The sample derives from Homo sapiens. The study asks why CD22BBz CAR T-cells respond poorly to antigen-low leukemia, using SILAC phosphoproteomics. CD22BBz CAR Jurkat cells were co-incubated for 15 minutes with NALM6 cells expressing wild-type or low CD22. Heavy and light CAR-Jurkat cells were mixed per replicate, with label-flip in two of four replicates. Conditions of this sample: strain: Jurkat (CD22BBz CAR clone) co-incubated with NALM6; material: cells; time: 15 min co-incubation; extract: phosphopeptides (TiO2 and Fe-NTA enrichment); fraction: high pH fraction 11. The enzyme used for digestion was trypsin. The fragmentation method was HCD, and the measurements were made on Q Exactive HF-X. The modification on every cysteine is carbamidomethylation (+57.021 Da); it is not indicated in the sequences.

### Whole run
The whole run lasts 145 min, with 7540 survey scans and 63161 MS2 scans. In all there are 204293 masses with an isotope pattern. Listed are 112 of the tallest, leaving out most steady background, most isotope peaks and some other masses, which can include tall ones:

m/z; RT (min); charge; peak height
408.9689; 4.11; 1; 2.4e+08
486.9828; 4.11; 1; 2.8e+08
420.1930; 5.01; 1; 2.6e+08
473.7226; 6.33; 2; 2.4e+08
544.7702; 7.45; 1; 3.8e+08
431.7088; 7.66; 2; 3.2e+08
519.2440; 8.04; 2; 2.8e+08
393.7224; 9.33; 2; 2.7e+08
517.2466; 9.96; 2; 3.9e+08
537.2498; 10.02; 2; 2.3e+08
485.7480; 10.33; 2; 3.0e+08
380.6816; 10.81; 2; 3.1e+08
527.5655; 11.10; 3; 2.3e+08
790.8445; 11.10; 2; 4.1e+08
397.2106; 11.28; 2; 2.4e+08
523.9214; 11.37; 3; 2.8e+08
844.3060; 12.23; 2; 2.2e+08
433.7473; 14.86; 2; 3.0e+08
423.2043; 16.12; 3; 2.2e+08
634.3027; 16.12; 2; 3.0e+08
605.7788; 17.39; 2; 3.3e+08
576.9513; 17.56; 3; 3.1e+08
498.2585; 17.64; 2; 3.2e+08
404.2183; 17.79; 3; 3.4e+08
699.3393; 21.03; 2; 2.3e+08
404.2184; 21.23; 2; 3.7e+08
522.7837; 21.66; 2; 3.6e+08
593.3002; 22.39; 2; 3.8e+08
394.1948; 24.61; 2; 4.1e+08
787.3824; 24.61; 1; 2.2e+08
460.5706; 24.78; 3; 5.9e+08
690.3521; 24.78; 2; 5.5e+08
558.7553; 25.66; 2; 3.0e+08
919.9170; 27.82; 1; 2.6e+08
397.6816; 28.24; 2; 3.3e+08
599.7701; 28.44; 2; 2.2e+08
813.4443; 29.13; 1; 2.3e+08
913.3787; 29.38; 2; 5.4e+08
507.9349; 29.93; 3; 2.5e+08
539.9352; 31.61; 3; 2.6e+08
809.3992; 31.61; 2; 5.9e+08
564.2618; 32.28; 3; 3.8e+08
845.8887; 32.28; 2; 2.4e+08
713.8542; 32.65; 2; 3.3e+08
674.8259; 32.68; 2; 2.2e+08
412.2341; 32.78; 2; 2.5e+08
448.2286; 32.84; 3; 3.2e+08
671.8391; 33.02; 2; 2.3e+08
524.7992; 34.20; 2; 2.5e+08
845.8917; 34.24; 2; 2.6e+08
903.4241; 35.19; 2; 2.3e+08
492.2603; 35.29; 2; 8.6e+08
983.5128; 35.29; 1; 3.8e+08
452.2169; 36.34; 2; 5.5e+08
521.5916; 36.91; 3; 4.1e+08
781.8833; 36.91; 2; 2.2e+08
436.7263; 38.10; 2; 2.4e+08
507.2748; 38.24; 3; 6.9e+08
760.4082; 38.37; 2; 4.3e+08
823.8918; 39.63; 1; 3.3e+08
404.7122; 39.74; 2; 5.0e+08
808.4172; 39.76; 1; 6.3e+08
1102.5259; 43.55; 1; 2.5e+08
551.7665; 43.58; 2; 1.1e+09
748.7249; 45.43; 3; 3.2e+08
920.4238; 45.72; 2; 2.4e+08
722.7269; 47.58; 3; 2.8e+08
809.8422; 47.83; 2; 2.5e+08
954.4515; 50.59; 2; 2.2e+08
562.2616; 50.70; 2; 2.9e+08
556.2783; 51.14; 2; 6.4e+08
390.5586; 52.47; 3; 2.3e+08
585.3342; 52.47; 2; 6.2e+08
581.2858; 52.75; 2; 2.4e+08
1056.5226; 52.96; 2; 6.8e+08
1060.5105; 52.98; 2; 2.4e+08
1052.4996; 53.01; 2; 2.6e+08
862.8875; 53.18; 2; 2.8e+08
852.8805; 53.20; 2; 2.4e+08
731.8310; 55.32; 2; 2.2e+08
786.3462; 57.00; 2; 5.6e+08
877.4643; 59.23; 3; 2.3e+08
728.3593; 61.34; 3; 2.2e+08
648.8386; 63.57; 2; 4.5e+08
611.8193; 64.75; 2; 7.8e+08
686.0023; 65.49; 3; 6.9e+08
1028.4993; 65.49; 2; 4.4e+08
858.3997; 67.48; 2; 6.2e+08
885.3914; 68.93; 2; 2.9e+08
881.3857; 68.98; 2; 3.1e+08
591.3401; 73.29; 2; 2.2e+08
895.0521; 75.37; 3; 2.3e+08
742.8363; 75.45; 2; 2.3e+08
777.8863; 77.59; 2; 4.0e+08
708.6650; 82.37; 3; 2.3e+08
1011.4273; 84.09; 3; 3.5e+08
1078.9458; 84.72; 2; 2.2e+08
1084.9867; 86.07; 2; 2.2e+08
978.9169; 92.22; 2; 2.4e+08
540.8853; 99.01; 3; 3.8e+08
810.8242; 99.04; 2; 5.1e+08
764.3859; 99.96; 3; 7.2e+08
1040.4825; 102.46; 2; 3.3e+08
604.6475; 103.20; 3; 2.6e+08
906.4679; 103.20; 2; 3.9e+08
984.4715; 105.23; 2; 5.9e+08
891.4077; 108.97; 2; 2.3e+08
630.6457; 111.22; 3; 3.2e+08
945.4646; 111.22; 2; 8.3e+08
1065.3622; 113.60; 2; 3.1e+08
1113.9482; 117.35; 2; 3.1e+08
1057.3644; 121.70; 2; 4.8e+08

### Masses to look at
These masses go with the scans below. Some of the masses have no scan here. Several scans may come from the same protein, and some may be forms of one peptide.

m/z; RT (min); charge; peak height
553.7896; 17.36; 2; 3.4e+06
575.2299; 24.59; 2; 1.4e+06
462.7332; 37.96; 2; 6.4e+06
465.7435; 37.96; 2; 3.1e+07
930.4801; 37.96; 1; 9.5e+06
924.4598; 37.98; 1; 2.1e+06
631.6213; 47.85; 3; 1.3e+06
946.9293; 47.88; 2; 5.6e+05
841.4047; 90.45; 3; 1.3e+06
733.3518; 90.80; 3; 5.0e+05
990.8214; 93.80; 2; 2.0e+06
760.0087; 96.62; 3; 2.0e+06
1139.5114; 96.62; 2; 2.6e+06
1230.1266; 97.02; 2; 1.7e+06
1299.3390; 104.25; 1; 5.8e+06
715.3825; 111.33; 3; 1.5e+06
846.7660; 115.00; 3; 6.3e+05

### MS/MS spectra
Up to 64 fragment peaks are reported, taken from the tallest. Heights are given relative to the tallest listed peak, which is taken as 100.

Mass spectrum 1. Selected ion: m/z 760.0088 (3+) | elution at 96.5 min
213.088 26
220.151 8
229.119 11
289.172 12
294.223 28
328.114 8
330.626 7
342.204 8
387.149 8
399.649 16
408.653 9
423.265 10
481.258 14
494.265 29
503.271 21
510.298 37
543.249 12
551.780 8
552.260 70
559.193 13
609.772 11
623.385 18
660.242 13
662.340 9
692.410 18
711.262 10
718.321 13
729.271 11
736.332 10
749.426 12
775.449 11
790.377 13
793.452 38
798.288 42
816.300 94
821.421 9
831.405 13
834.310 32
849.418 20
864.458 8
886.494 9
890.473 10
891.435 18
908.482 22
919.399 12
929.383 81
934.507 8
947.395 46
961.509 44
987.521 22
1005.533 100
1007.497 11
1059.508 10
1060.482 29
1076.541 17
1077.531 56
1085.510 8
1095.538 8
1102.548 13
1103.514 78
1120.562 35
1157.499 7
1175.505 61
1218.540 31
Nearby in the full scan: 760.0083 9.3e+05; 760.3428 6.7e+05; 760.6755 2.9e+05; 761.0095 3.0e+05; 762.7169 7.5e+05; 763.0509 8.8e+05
Peak identities: y2 at 294.223 | y3 at 423.265 | y4 at 510.298 | y5 at 623.385 | y6 at 790.377 | y7 at 891.435 | y9 at 1103.514 | y9++ at 552.260 | y10 at 1218.540 | y10++ at 609.772 | b2 at 220.151 | b3 at 387.149 | b5 at 559.193 | b6 at 660.242 | b6++ at 330.626 | b8 at 834.310 | b9 at 947.395 | b10 at 1060.482 | b11 at 1175.505 | y6-H3PO4 at 692.410 | y7-H3PO4 at 793.452 | y8-H3PO4 at 908.482 | y9-H3PO4 at 1005.533 | y9-H2O at 1085.510 | y9-H3PO4++ at 503.271 | y9-H2O++ at 543.249 | y10-H3PO4 at 1120.562 | b3-H3PO4 at 289.172 | b7-H2O at 729.271 | b8-H3PO4 at 736.332 | b8-H2O at 816.300 | b8-H2O++ at 408.653 | b9-H3PO4 at 849.418 | b9-H2O at 929.383 | b11-H3PO4 at 1077.531 | b11-H2O at 1157.499 | a9 at 919.399 | internal-DP at 213.088 | internal-ID at 229.119 | internal-DPD at 328.114 | internal-LID at 342.204
Proposed peptide: R(+6.02)GS(+79.97)GDTSSLIDPDTS(+79.97)LSELR(+6.02) [95%]

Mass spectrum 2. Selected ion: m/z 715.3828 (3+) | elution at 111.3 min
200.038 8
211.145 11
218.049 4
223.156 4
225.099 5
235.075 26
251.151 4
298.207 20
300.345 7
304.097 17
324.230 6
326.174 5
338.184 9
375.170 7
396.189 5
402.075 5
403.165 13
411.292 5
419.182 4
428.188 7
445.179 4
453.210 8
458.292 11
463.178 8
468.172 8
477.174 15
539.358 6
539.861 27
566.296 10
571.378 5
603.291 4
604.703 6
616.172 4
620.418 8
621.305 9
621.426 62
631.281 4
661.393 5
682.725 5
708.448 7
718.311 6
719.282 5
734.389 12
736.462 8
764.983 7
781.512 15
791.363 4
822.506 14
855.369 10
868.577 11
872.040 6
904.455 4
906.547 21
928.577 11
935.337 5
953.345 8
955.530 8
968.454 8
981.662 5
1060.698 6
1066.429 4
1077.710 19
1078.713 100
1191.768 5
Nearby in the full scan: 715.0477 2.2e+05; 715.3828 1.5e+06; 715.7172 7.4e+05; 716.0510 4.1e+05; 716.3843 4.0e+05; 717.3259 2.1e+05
Peak identities: y2 at 298.207 | y3 at 411.292 | y5 at 621.426 | y6 at 736.462 | y7 at 868.577 | y8 at 981.662 | y9 at 1078.713 | y9++ at 539.861 | y12++ at 708.448 | y13++ at 764.983 | y14++ at 822.506 | y15++ at 872.040 | y16++ at 955.530 | b2 at 235.075 | b3 at 402.075 | b5 at 616.172 | b8 at 953.345 | b8++ at 477.174 | b9 at 1066.429 | y9-H2O at 1060.698 | y16-H3PO4++ at 906.547 | b3-H3PO4 at 304.097 | b4-H3PO4 at 403.165 | b6-H3PO4 at 631.281 | b7-H3PO4 at 718.311 | b8-H3PO4 at 855.369 | b8-H2O at 935.337 | b8-H3PO4++ at 428.188 | b8-H2O++ at 468.172 | b9-H3PO4 at 968.454 | prec-H3PO4+++ at 682.725 | internal-IP at 211.145 | internal-HI-CO at 223.156 | internal-SH at 225.099 | internal-HI at 251.151 | internal-IPL at 324.230 | internal-DPL at 326.174 | internal-LSH at 338.184 | internal-DLSH at 453.210 | internal-PLK(+4.03)D at 458.292
Proposed peptide: SM(+15.99)S(+79.97)VDLSHIPLK(+4.03)DPLLFK(+4.03) [99%]

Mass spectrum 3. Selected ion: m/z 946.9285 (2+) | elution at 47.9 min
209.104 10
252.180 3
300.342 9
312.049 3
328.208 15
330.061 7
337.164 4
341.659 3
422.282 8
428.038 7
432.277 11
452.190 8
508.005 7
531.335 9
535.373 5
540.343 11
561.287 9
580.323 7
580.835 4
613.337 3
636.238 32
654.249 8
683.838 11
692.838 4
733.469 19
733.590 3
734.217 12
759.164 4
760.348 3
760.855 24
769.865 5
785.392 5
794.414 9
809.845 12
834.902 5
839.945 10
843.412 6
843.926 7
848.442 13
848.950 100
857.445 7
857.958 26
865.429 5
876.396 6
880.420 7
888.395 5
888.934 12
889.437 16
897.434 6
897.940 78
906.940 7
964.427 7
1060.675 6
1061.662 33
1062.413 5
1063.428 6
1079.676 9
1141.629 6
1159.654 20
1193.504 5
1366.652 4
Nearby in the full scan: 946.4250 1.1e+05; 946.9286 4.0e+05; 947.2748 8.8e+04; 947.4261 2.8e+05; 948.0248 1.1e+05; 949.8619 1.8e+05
Peak identities: y2 at 252.180 | y4 at 422.282 | y5 at 535.373 | y7 at 733.469 | y10 at 1159.654 | y10++ at 580.323 | b2 at 209.104 | b3 at 337.164 | b4 at 452.190 | b6 at 734.217 | y10-H3PO4 at 1061.662 | y10-H2O at 1141.629 | y10-H3PO4++ at 531.335 | b6-H3PO4 at 636.238 | b9-H3PO4 at 1062.413 | prec-H3PO4++ at 897.940
Proposed peptide: HAQDS(+79.97)DPR(+6.02)S(+79.97)PTLGIAR(+6.02) [99%]

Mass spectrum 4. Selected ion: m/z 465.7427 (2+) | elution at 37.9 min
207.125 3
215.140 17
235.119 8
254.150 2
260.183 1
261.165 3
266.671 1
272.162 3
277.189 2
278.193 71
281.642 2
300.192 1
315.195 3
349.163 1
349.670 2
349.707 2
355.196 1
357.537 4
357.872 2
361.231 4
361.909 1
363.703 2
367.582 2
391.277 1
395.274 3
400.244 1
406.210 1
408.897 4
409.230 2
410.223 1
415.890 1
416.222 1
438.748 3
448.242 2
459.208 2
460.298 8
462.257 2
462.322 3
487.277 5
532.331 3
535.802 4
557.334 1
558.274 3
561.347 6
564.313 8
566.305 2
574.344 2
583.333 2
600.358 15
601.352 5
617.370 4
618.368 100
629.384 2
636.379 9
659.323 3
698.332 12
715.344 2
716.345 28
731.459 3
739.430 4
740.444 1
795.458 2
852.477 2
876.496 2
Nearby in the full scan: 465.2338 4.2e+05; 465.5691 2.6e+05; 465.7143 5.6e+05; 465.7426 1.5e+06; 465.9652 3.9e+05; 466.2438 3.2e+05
Peak identities: y2 at 278.193 | y3 at 459.208 | y4 at 558.274 | y5 at 659.323 | y6 at 716.345 | b2 at 215.140 | b3 at 272.162 | y2-H2O at 260.183 | y2-NH3 at 261.165 | y3-H3PO4 at 361.231 | y4-H3PO4 at 460.298 | y5-H3PO4 at 561.347 | y6-H3PO4 at 618.368 | y6-H2O at 698.332 | y6-H2O++ at 349.670 | y7-H3PO4 at 731.459 | y7-H2O++ at 406.210 | b3-H2O at 254.150 | b4-H2O at 355.196
Proposed peptide: TLGTVT(+79.97)PR(+6.02) [99%]

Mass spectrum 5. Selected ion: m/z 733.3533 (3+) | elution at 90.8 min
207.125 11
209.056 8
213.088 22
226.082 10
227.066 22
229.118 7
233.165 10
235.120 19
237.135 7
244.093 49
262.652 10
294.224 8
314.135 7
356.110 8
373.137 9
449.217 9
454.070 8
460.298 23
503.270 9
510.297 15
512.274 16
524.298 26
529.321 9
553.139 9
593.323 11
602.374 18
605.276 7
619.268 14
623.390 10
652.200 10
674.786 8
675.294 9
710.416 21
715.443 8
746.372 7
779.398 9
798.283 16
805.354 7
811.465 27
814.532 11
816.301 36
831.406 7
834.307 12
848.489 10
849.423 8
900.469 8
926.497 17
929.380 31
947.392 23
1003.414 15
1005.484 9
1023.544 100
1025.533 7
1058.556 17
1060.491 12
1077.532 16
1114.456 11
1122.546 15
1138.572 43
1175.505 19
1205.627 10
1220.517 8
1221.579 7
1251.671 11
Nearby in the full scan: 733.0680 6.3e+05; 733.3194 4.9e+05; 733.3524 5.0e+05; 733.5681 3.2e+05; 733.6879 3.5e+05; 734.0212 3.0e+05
Peak identities: y2 at 294.224 | y4 at 510.297 | y5 at 623.390 | y6 at 710.416 | y7 at 811.465 | y8 at 926.497 | y9 at 1023.544 | y9++ at 512.274 | y10 at 1138.572 | y11 at 1251.671 | b8 at 834.307 | b9 at 947.392 | b10 at 1060.491 | b11 at 1175.505 | y9-H2O++ at 503.270 | b8-H2O at 816.301 | b9-H3PO4 at 849.423 | b9-H2O at 929.380 | b11-H3PO4 at 1077.532 | internal-DP at 213.088 | internal-ID at 229.118 | internal-PDT at 314.135
Proposed peptide: R(+6.02)GS(+79.97)GDTSSLIDPDTSLSELR(+6.02) [40%]; alternatively R(+6.02)GSGDT(+79.97)SSLIDPDTSLSELR(+6.02) [40%]; alternatively R(+6.02)GSGDTS(+79.97)SLIDPDTSLSELR(+6.02) [15%]

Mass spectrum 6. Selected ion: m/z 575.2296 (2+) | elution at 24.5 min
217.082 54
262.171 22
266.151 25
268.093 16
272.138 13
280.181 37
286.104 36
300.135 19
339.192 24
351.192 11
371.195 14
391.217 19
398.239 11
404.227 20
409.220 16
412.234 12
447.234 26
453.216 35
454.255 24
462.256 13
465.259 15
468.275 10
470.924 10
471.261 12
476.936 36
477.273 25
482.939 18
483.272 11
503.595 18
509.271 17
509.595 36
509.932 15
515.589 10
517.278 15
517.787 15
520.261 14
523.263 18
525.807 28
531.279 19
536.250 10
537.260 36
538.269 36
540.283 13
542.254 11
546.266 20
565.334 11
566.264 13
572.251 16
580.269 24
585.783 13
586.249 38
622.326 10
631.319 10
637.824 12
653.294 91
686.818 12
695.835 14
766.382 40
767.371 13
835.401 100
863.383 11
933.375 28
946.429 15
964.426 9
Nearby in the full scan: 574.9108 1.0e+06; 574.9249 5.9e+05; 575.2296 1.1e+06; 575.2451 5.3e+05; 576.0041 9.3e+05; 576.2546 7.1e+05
Peak identities: y2 at 280.181 | y3 at 409.220 | y4 at 538.269 | y5 at 653.294 | y6 at 766.382 | y7 at 933.375 | b2 at 217.082 | y2-H2O at 262.171 | y3-H2O at 391.217 | y4-H2O at 520.261 | y7-H3PO4 at 835.401 | b3-H3PO4 at 286.104
Proposed peptide: SES(+79.97)LDEEEK(+4.03) [98%]

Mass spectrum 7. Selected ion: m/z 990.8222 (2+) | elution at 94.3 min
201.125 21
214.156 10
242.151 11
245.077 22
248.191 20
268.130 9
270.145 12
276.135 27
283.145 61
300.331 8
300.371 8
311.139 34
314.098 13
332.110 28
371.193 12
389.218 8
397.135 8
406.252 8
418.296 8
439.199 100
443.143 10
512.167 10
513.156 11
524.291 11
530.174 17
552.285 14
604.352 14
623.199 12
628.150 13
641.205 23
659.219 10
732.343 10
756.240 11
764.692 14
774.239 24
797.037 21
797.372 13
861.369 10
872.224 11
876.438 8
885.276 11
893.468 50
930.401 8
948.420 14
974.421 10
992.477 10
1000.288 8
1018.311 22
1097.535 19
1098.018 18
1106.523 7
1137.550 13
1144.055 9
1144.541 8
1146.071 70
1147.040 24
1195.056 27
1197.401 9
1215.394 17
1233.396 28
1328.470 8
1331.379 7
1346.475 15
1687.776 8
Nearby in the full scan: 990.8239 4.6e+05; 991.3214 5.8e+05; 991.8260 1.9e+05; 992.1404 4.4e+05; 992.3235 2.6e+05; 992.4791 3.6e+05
Peak identities: b2 at 311.139 | b3 at 439.199 | b4 at 552.285 | y2-H2O at 245.077 | y3-H3PO4 at 332.110 | y5-H3PO4 at 628.150 | y7-H3PO4 at 872.224 | y11-H3PO4 at 1331.379 | a2 at 283.145 | internal-FQI at 389.218
Proposed peptide: YFQISQDEDES(+79.97)ES(+79.97)ED [85%]

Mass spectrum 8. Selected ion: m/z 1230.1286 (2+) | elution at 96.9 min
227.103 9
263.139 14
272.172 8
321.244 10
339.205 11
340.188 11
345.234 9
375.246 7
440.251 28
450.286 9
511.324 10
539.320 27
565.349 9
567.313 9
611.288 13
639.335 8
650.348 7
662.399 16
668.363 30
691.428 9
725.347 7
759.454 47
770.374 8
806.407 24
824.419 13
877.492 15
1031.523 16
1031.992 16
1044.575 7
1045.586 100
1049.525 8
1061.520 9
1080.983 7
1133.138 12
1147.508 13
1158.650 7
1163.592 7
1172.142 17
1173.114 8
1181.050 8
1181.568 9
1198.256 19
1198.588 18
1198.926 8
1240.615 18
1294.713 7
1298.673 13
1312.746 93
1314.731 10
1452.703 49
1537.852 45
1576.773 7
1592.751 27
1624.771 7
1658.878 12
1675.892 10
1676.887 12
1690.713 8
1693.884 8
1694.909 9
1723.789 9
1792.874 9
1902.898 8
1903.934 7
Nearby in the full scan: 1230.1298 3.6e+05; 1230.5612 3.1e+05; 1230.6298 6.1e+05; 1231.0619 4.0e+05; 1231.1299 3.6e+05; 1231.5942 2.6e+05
Peak identities: y3 at 321.244 | y4 at 450.286 | y6 at 691.428 | y8 at 877.492 | y10 at 1045.586 | y13 at 1312.746 | y15 at 1537.852 | b4 at 440.251 | b5 at 539.320 | b6 at 668.363 | b10 at 1147.508 | y18-H2O at 1902.898 | b6-H2O at 650.348 | b8-H3PO4 at 824.419 | b10-H3PO4 at 1049.525 | a5 at 511.324 | internal-PIQ at 339.205 | internal-PIQVE at 567.313
Proposed peptide: TPIQVESS(+79.97)PQPGLPAGEQLEGLK(+4.03) [85%]; alternatively TPIQVES(+79.97)SPQPGLPAGEQLEGLK(+4.03) [15%]

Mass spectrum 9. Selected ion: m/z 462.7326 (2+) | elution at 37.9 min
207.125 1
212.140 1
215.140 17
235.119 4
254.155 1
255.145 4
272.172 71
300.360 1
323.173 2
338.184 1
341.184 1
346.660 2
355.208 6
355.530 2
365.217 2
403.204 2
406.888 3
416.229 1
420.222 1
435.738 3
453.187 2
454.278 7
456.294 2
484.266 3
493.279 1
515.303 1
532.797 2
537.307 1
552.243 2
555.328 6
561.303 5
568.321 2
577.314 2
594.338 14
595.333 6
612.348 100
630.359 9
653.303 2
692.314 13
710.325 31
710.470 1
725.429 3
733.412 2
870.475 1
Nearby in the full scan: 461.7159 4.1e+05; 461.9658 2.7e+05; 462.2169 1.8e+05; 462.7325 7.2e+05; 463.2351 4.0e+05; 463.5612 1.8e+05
Against scan 4, this peptide measures about 6.02 Da lighter. Recurring here: scan 4's b2. Moved by the same mass: that scan's y2 to 272.172, y3 to 453.187, y6 to 710.325.
Peak identities: y2 at 272.172 | y3 at 453.187 | y6 at 710.325 | b2 at 215.140 | y2-NH3 at 255.145 | y3-H3PO4 at 355.208 | y4-H3PO4 at 454.278 | y5-H3PO4 at 555.328 | y6-H3PO4 at 612.348 | y6-H2O at 692.314 | y6-H2O++ at 346.660 | y7-H3PO4 at 725.429 | y7-H2O++ at 403.204
Proposed peptide: TLGTVT(+79.97)PR [99%]

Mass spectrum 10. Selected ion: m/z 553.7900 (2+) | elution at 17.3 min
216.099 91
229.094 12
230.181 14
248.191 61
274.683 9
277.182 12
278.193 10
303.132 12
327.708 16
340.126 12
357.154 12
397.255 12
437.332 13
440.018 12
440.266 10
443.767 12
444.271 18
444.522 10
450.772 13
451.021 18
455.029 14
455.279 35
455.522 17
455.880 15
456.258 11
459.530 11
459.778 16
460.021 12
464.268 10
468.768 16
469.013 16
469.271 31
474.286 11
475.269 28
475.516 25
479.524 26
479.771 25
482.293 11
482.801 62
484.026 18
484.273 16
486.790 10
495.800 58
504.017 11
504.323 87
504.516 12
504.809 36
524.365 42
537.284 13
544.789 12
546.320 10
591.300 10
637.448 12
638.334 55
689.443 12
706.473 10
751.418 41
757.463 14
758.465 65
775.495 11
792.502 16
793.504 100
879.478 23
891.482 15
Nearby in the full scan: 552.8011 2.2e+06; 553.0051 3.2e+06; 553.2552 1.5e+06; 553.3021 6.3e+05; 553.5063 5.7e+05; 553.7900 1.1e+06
Peak identities: y2 at 248.191 | y4 at 437.332 | y5 at 524.365 | y6 at 637.448 | y8 at 891.482 | b2 at 216.099 | b3 at 303.132 | y2-H2O at 230.181 | y7-H3PO4 at 706.473 | y8-H3PO4 at 793.504 | y8-H3PO4++ at 397.255 | prec-H2O++ at 544.789 | internal-SGK(+4.03) at 277.182
Proposed peptide: SQSS(+79.97)LSGK(+4.03)PK(+4.03) [90%]; alternatively SQS(+79.97)SLSGK(+4.03)PK(+4.03) [5%]

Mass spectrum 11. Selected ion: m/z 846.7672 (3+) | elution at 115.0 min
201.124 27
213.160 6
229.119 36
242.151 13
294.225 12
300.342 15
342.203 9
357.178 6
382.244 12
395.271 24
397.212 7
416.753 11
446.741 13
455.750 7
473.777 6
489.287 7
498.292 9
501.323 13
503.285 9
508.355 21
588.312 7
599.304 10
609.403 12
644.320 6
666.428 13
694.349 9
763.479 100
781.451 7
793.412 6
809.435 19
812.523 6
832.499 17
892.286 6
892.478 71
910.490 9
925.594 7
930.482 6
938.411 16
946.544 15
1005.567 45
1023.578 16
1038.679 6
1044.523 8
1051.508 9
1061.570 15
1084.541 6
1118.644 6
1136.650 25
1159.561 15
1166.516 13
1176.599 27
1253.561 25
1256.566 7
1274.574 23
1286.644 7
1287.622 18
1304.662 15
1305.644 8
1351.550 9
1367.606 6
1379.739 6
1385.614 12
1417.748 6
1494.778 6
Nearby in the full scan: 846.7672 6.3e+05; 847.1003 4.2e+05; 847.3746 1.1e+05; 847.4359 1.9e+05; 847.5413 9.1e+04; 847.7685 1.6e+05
Peak identities: y2 at 294.225 | y3 at 395.271 | y4 at 508.355 | y5 at 609.403 | y6 at 666.428 | y7 at 763.479 | y7++ at 382.244 | y8 at 930.482 | y9 at 1044.523 | y10 at 1159.561 | y11 at 1274.574 | b2 at 213.160 | b5 at 599.304 | b7 at 809.435 | b8 at 910.490 | b8++ at 455.750 | b9 at 1023.578 | b10 at 1136.650 | b12 at 1379.739 | b13 at 1494.778 | y8-H3PO4 at 832.499 | y8-H3PO4++ at 416.753 | y9-H3PO4 at 946.544 | y9-H3PO4++ at 473.777 | y10-H3PO4 at 1061.570 | y11-H3PO4 at 1176.599 | y11-H2O at 1256.566 | y12-H3PO4 at 1304.662 | y12-NH3 at 1385.614 | y13-H3PO4 at 1417.748 | b5-H3PO4 at 501.323 | b8-H3PO4 at 812.523 | b8-H2O at 892.478 | b8-H2O++ at 446.741 | b9-H3PO4 at 925.594 | b9-H2O at 1005.567 | b9-H2O++ at 503.285 | b10-H3PO4 at 1038.679 | b10-H2O at 1118.644 | a7 at 781.451 | internal-LQ at 242.151 | internal-LQD at 357.178
Proposed peptide: VLGR(+6.02)S(+79.97)PLTILQDDNS(+79.97)PGTLTLR(+6.02) [99%]

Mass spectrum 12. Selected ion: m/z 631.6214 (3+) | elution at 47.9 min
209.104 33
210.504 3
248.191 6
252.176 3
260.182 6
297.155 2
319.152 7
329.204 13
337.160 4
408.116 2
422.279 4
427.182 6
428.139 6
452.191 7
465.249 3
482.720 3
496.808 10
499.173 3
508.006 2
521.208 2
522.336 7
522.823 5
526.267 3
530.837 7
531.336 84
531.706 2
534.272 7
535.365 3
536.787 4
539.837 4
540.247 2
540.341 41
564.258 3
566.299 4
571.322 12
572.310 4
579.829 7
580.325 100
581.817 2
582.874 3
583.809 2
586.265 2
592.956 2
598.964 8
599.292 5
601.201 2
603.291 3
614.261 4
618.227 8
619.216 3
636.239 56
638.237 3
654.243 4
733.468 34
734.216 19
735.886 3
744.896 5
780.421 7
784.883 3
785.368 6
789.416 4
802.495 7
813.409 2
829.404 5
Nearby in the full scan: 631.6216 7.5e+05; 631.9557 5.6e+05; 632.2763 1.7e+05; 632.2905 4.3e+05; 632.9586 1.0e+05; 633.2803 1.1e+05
Same neutral mass as scan 3, in a different charge state and at about the same time. Recurring here: scan 3's b3, b4, b6, y2, y4, y5, y7 and y10++.
Peak identities: y2 at 252.176 | y4 at 422.279 | y5 at 535.365 | y7 at 733.468 | y10++ at 580.325 | b2 at 209.104 | b3 at 337.160 | b4 at 452.191 | b6 at 734.216 | y8-H3PO4 at 802.495 | y10-H3PO4++ at 531.336 | y10-H2O++ at 571.322 | y15-H3PO4++ at 829.404 | b3-H2O at 319.152 | b5-H3PO4 at 521.208 | b6-H3PO4 at 636.239 | b9-H3PO4++ at 531.706 | prec-H3PO4+++ at 598.964 | internal-PR(+6.02) at 260.182 | internal-PR(+6.02)S(+79.97) at 427.182
Proposed peptide: HAQDS(+79.97)DPR(+6.02)S(+79.97)PTLGIAR(+6.02) [99%]

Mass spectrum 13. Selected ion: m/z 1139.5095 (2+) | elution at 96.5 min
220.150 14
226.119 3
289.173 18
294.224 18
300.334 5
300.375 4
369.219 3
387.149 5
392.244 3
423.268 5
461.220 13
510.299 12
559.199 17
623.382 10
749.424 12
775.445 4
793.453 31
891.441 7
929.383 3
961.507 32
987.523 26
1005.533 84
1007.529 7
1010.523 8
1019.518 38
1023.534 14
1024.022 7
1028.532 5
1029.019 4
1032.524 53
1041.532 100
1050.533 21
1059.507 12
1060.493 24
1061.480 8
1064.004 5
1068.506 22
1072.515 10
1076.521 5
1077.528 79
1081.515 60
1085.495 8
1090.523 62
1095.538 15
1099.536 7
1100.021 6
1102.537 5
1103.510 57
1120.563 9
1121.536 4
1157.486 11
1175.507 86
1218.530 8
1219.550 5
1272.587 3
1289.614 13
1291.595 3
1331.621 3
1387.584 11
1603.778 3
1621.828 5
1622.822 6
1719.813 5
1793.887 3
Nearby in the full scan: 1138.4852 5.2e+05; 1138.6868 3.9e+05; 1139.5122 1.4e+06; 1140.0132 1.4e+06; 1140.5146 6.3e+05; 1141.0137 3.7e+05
Same neutral mass as scan 1, in a different charge state and at about the same time. Recurring here: scan 1's b5, b11, y2, y3, y4, y5, y9 and y10.
Peak identities: y2 at 294.224 | y3 at 423.268 | y4 at 510.299 | y5 at 623.382 | y9 at 1103.510 | y10 at 1218.530 | y11 at 1331.621 | y15 at 1719.813 | b2 at 220.150 | b3 at 387.149 | b5 at 559.199 | b11 at 1175.507 | b13 at 1387.584 | y7-H3PO4 at 793.453 | y9-H3PO4 at 1005.533 | y9-H2O at 1085.495 | y10-H3PO4 at 1120.563 | y15-H3PO4 at 1621.828 | y17-H3PO4 at 1793.887 | b3-H3PO4 at 289.173 | b5-H3PO4 at 461.220 | b9-H2O at 929.383 | b11-H3PO4 at 1077.528 | b11-H2O at 1157.486 | b13-H3PO4 at 1289.614 | prec-H3PO4++ at 1090.523 | y15-H3PO4 iso1 at 1622.822
Proposed peptide: R(+6.02)GS(+79.97)GDTSSLIDPDTS(+79.97)LSELR(+6.02) [75%]; alternatively R(+6.02)GS(+79.97)GDTSSLIDPDT(+79.97)SLSELR(+6.02) [20%]

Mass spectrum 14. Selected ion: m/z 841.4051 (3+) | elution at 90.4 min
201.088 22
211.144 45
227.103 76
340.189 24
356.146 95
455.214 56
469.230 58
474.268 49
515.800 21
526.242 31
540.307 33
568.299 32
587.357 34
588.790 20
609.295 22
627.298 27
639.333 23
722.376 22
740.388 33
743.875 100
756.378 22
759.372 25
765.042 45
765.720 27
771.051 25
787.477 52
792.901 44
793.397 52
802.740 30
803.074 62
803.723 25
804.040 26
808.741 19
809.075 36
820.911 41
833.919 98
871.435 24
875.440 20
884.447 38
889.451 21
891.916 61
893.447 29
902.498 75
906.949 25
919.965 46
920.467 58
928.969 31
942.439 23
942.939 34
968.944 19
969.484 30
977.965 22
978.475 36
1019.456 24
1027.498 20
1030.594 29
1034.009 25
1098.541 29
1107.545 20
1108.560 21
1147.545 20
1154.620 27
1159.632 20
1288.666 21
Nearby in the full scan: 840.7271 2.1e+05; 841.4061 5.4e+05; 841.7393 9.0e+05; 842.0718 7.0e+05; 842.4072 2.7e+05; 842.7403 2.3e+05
Peak identities: y4 at 474.268 | y5 at 587.357 | y7 at 787.477 | y8 at 902.498 | y9 at 1030.594 | y9++ at 515.800 | y10 at 1159.632 | y11 at 1288.666 | y15++ at 891.916 | y16++ at 942.439 | y17++ at 977.965 | y18++ at 1027.498 | b2 at 211.144 | b3 at 340.189 | b4 at 469.230 | b5 at 568.299 | b6 at 639.333 | b7 at 740.388 | y13-H3PO4++ at 743.875 | y16-H3PO4++ at 893.447 | y17-H3PO4++ at 928.969 | y17-H2O++ at 968.944 | y20-H3PO4++ at 1107.545 | y20-H2O++ at 1147.545 | b7-H2O at 722.376 | b9-H2O at 920.467 | a5 at 540.307 | prec-H3PO4+++ at 808.741 | internal-PE at 227.103 | internal-PEE at 356.146 | internal-PEEV at 455.214 | internal-PEEVAT at 627.298 | prec-H3PO4+++ iso1 at 809.075 | y16++ iso1 at 942.939 | y17++ iso1 at 978.475
Proposed peptide: LPEEVATPTT(+79.97)DEEKDSLIAIDR [90%]; alternatively LPEEVATPT(+79.97)TDEEKDSLIAIDR [5%]

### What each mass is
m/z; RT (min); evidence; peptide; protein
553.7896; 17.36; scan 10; SQSS(+79.97)LSGK(+4.03)PK(+4.03) (site uncertain); BLTP3B
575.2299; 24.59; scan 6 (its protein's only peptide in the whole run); SES(+79.97)LDEEEK(+4.03); ARPP21 (rests on one peptide)
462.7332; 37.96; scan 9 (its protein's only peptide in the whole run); TLGTVT(+79.97)PR; CINP (rests on one peptide)
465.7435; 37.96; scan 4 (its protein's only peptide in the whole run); TLGTVT(+79.97)PR(+6.02); CINP (rests on one peptide)
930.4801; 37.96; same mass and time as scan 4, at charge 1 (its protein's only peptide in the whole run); TLGTVT(+79.97)PR(+6.02); CINP (rests on one peptide)
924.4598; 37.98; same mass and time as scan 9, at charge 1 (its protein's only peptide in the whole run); TLGTVT(+79.97)PR; CINP (rests on one peptide)
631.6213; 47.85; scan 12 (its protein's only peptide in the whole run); HAQDS(+79.97)DPR(+6.02)S(+79.97)PTLGIAR(+6.02); CDCA3 (rests on one peptide)
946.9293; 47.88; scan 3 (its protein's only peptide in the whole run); HAQDS(+79.97)DPR(+6.02)S(+79.97)PTLGIAR(+6.02); CDCA3 (rests on one peptide)
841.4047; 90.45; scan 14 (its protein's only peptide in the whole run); LPEEVATPTT(+79.97)DEEKDSLIAIDR (site uncertain); POLR1A (rests on one peptide)
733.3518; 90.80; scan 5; R(+6.02)GS(+79.97)GDTSSLIDPDTSLSELR(+6.02) (site uncertain); LRRFIP2
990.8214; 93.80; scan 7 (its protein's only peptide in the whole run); YFQISQDEDES(+79.97)ES(+79.97)ED; RPL22L1 (rests on one peptide)
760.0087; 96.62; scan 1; R(+6.02)GS(+79.97)GDTSSLIDPDTS(+79.97)LSELR(+6.02); LRRFIP2
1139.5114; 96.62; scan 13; R(+6.02)GS(+79.97)GDTSSLIDPDTS(+79.97)LSELR(+6.02) (site uncertain); LRRFIP2
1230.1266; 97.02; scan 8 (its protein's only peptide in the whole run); TPIQVESS(+79.97)PQPGLPAGEQLEGLK(+4.03) (site uncertain); CDCA3 (rests on one peptide)
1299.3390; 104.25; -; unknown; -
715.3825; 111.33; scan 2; SM(+15.99)S(+79.97)VDLSHIPLK(+4.03)DPLLFK(+4.03); BLTP3B
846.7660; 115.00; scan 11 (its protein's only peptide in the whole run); VLGR(+6.02)S(+79.97)PLTILQDDNS(+79.97)PGTLTLR(+6.02); CDCA3 (rests on one peptide)

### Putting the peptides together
- Scans 2 and 10: 2 peptides of Bridge-like lipid transfer protein family member 3B (BLTP3B, A0JNW5). These scans cover residues 933-950 and 1078-1087 of its 1464 residues.
- Scans 3, 8, 11 and 12: 3 peptides of Cell division cycle-associated protein 3 (CDCA3, Q99618). These scans cover residues 37-75 and 195-216 of its 268 residues.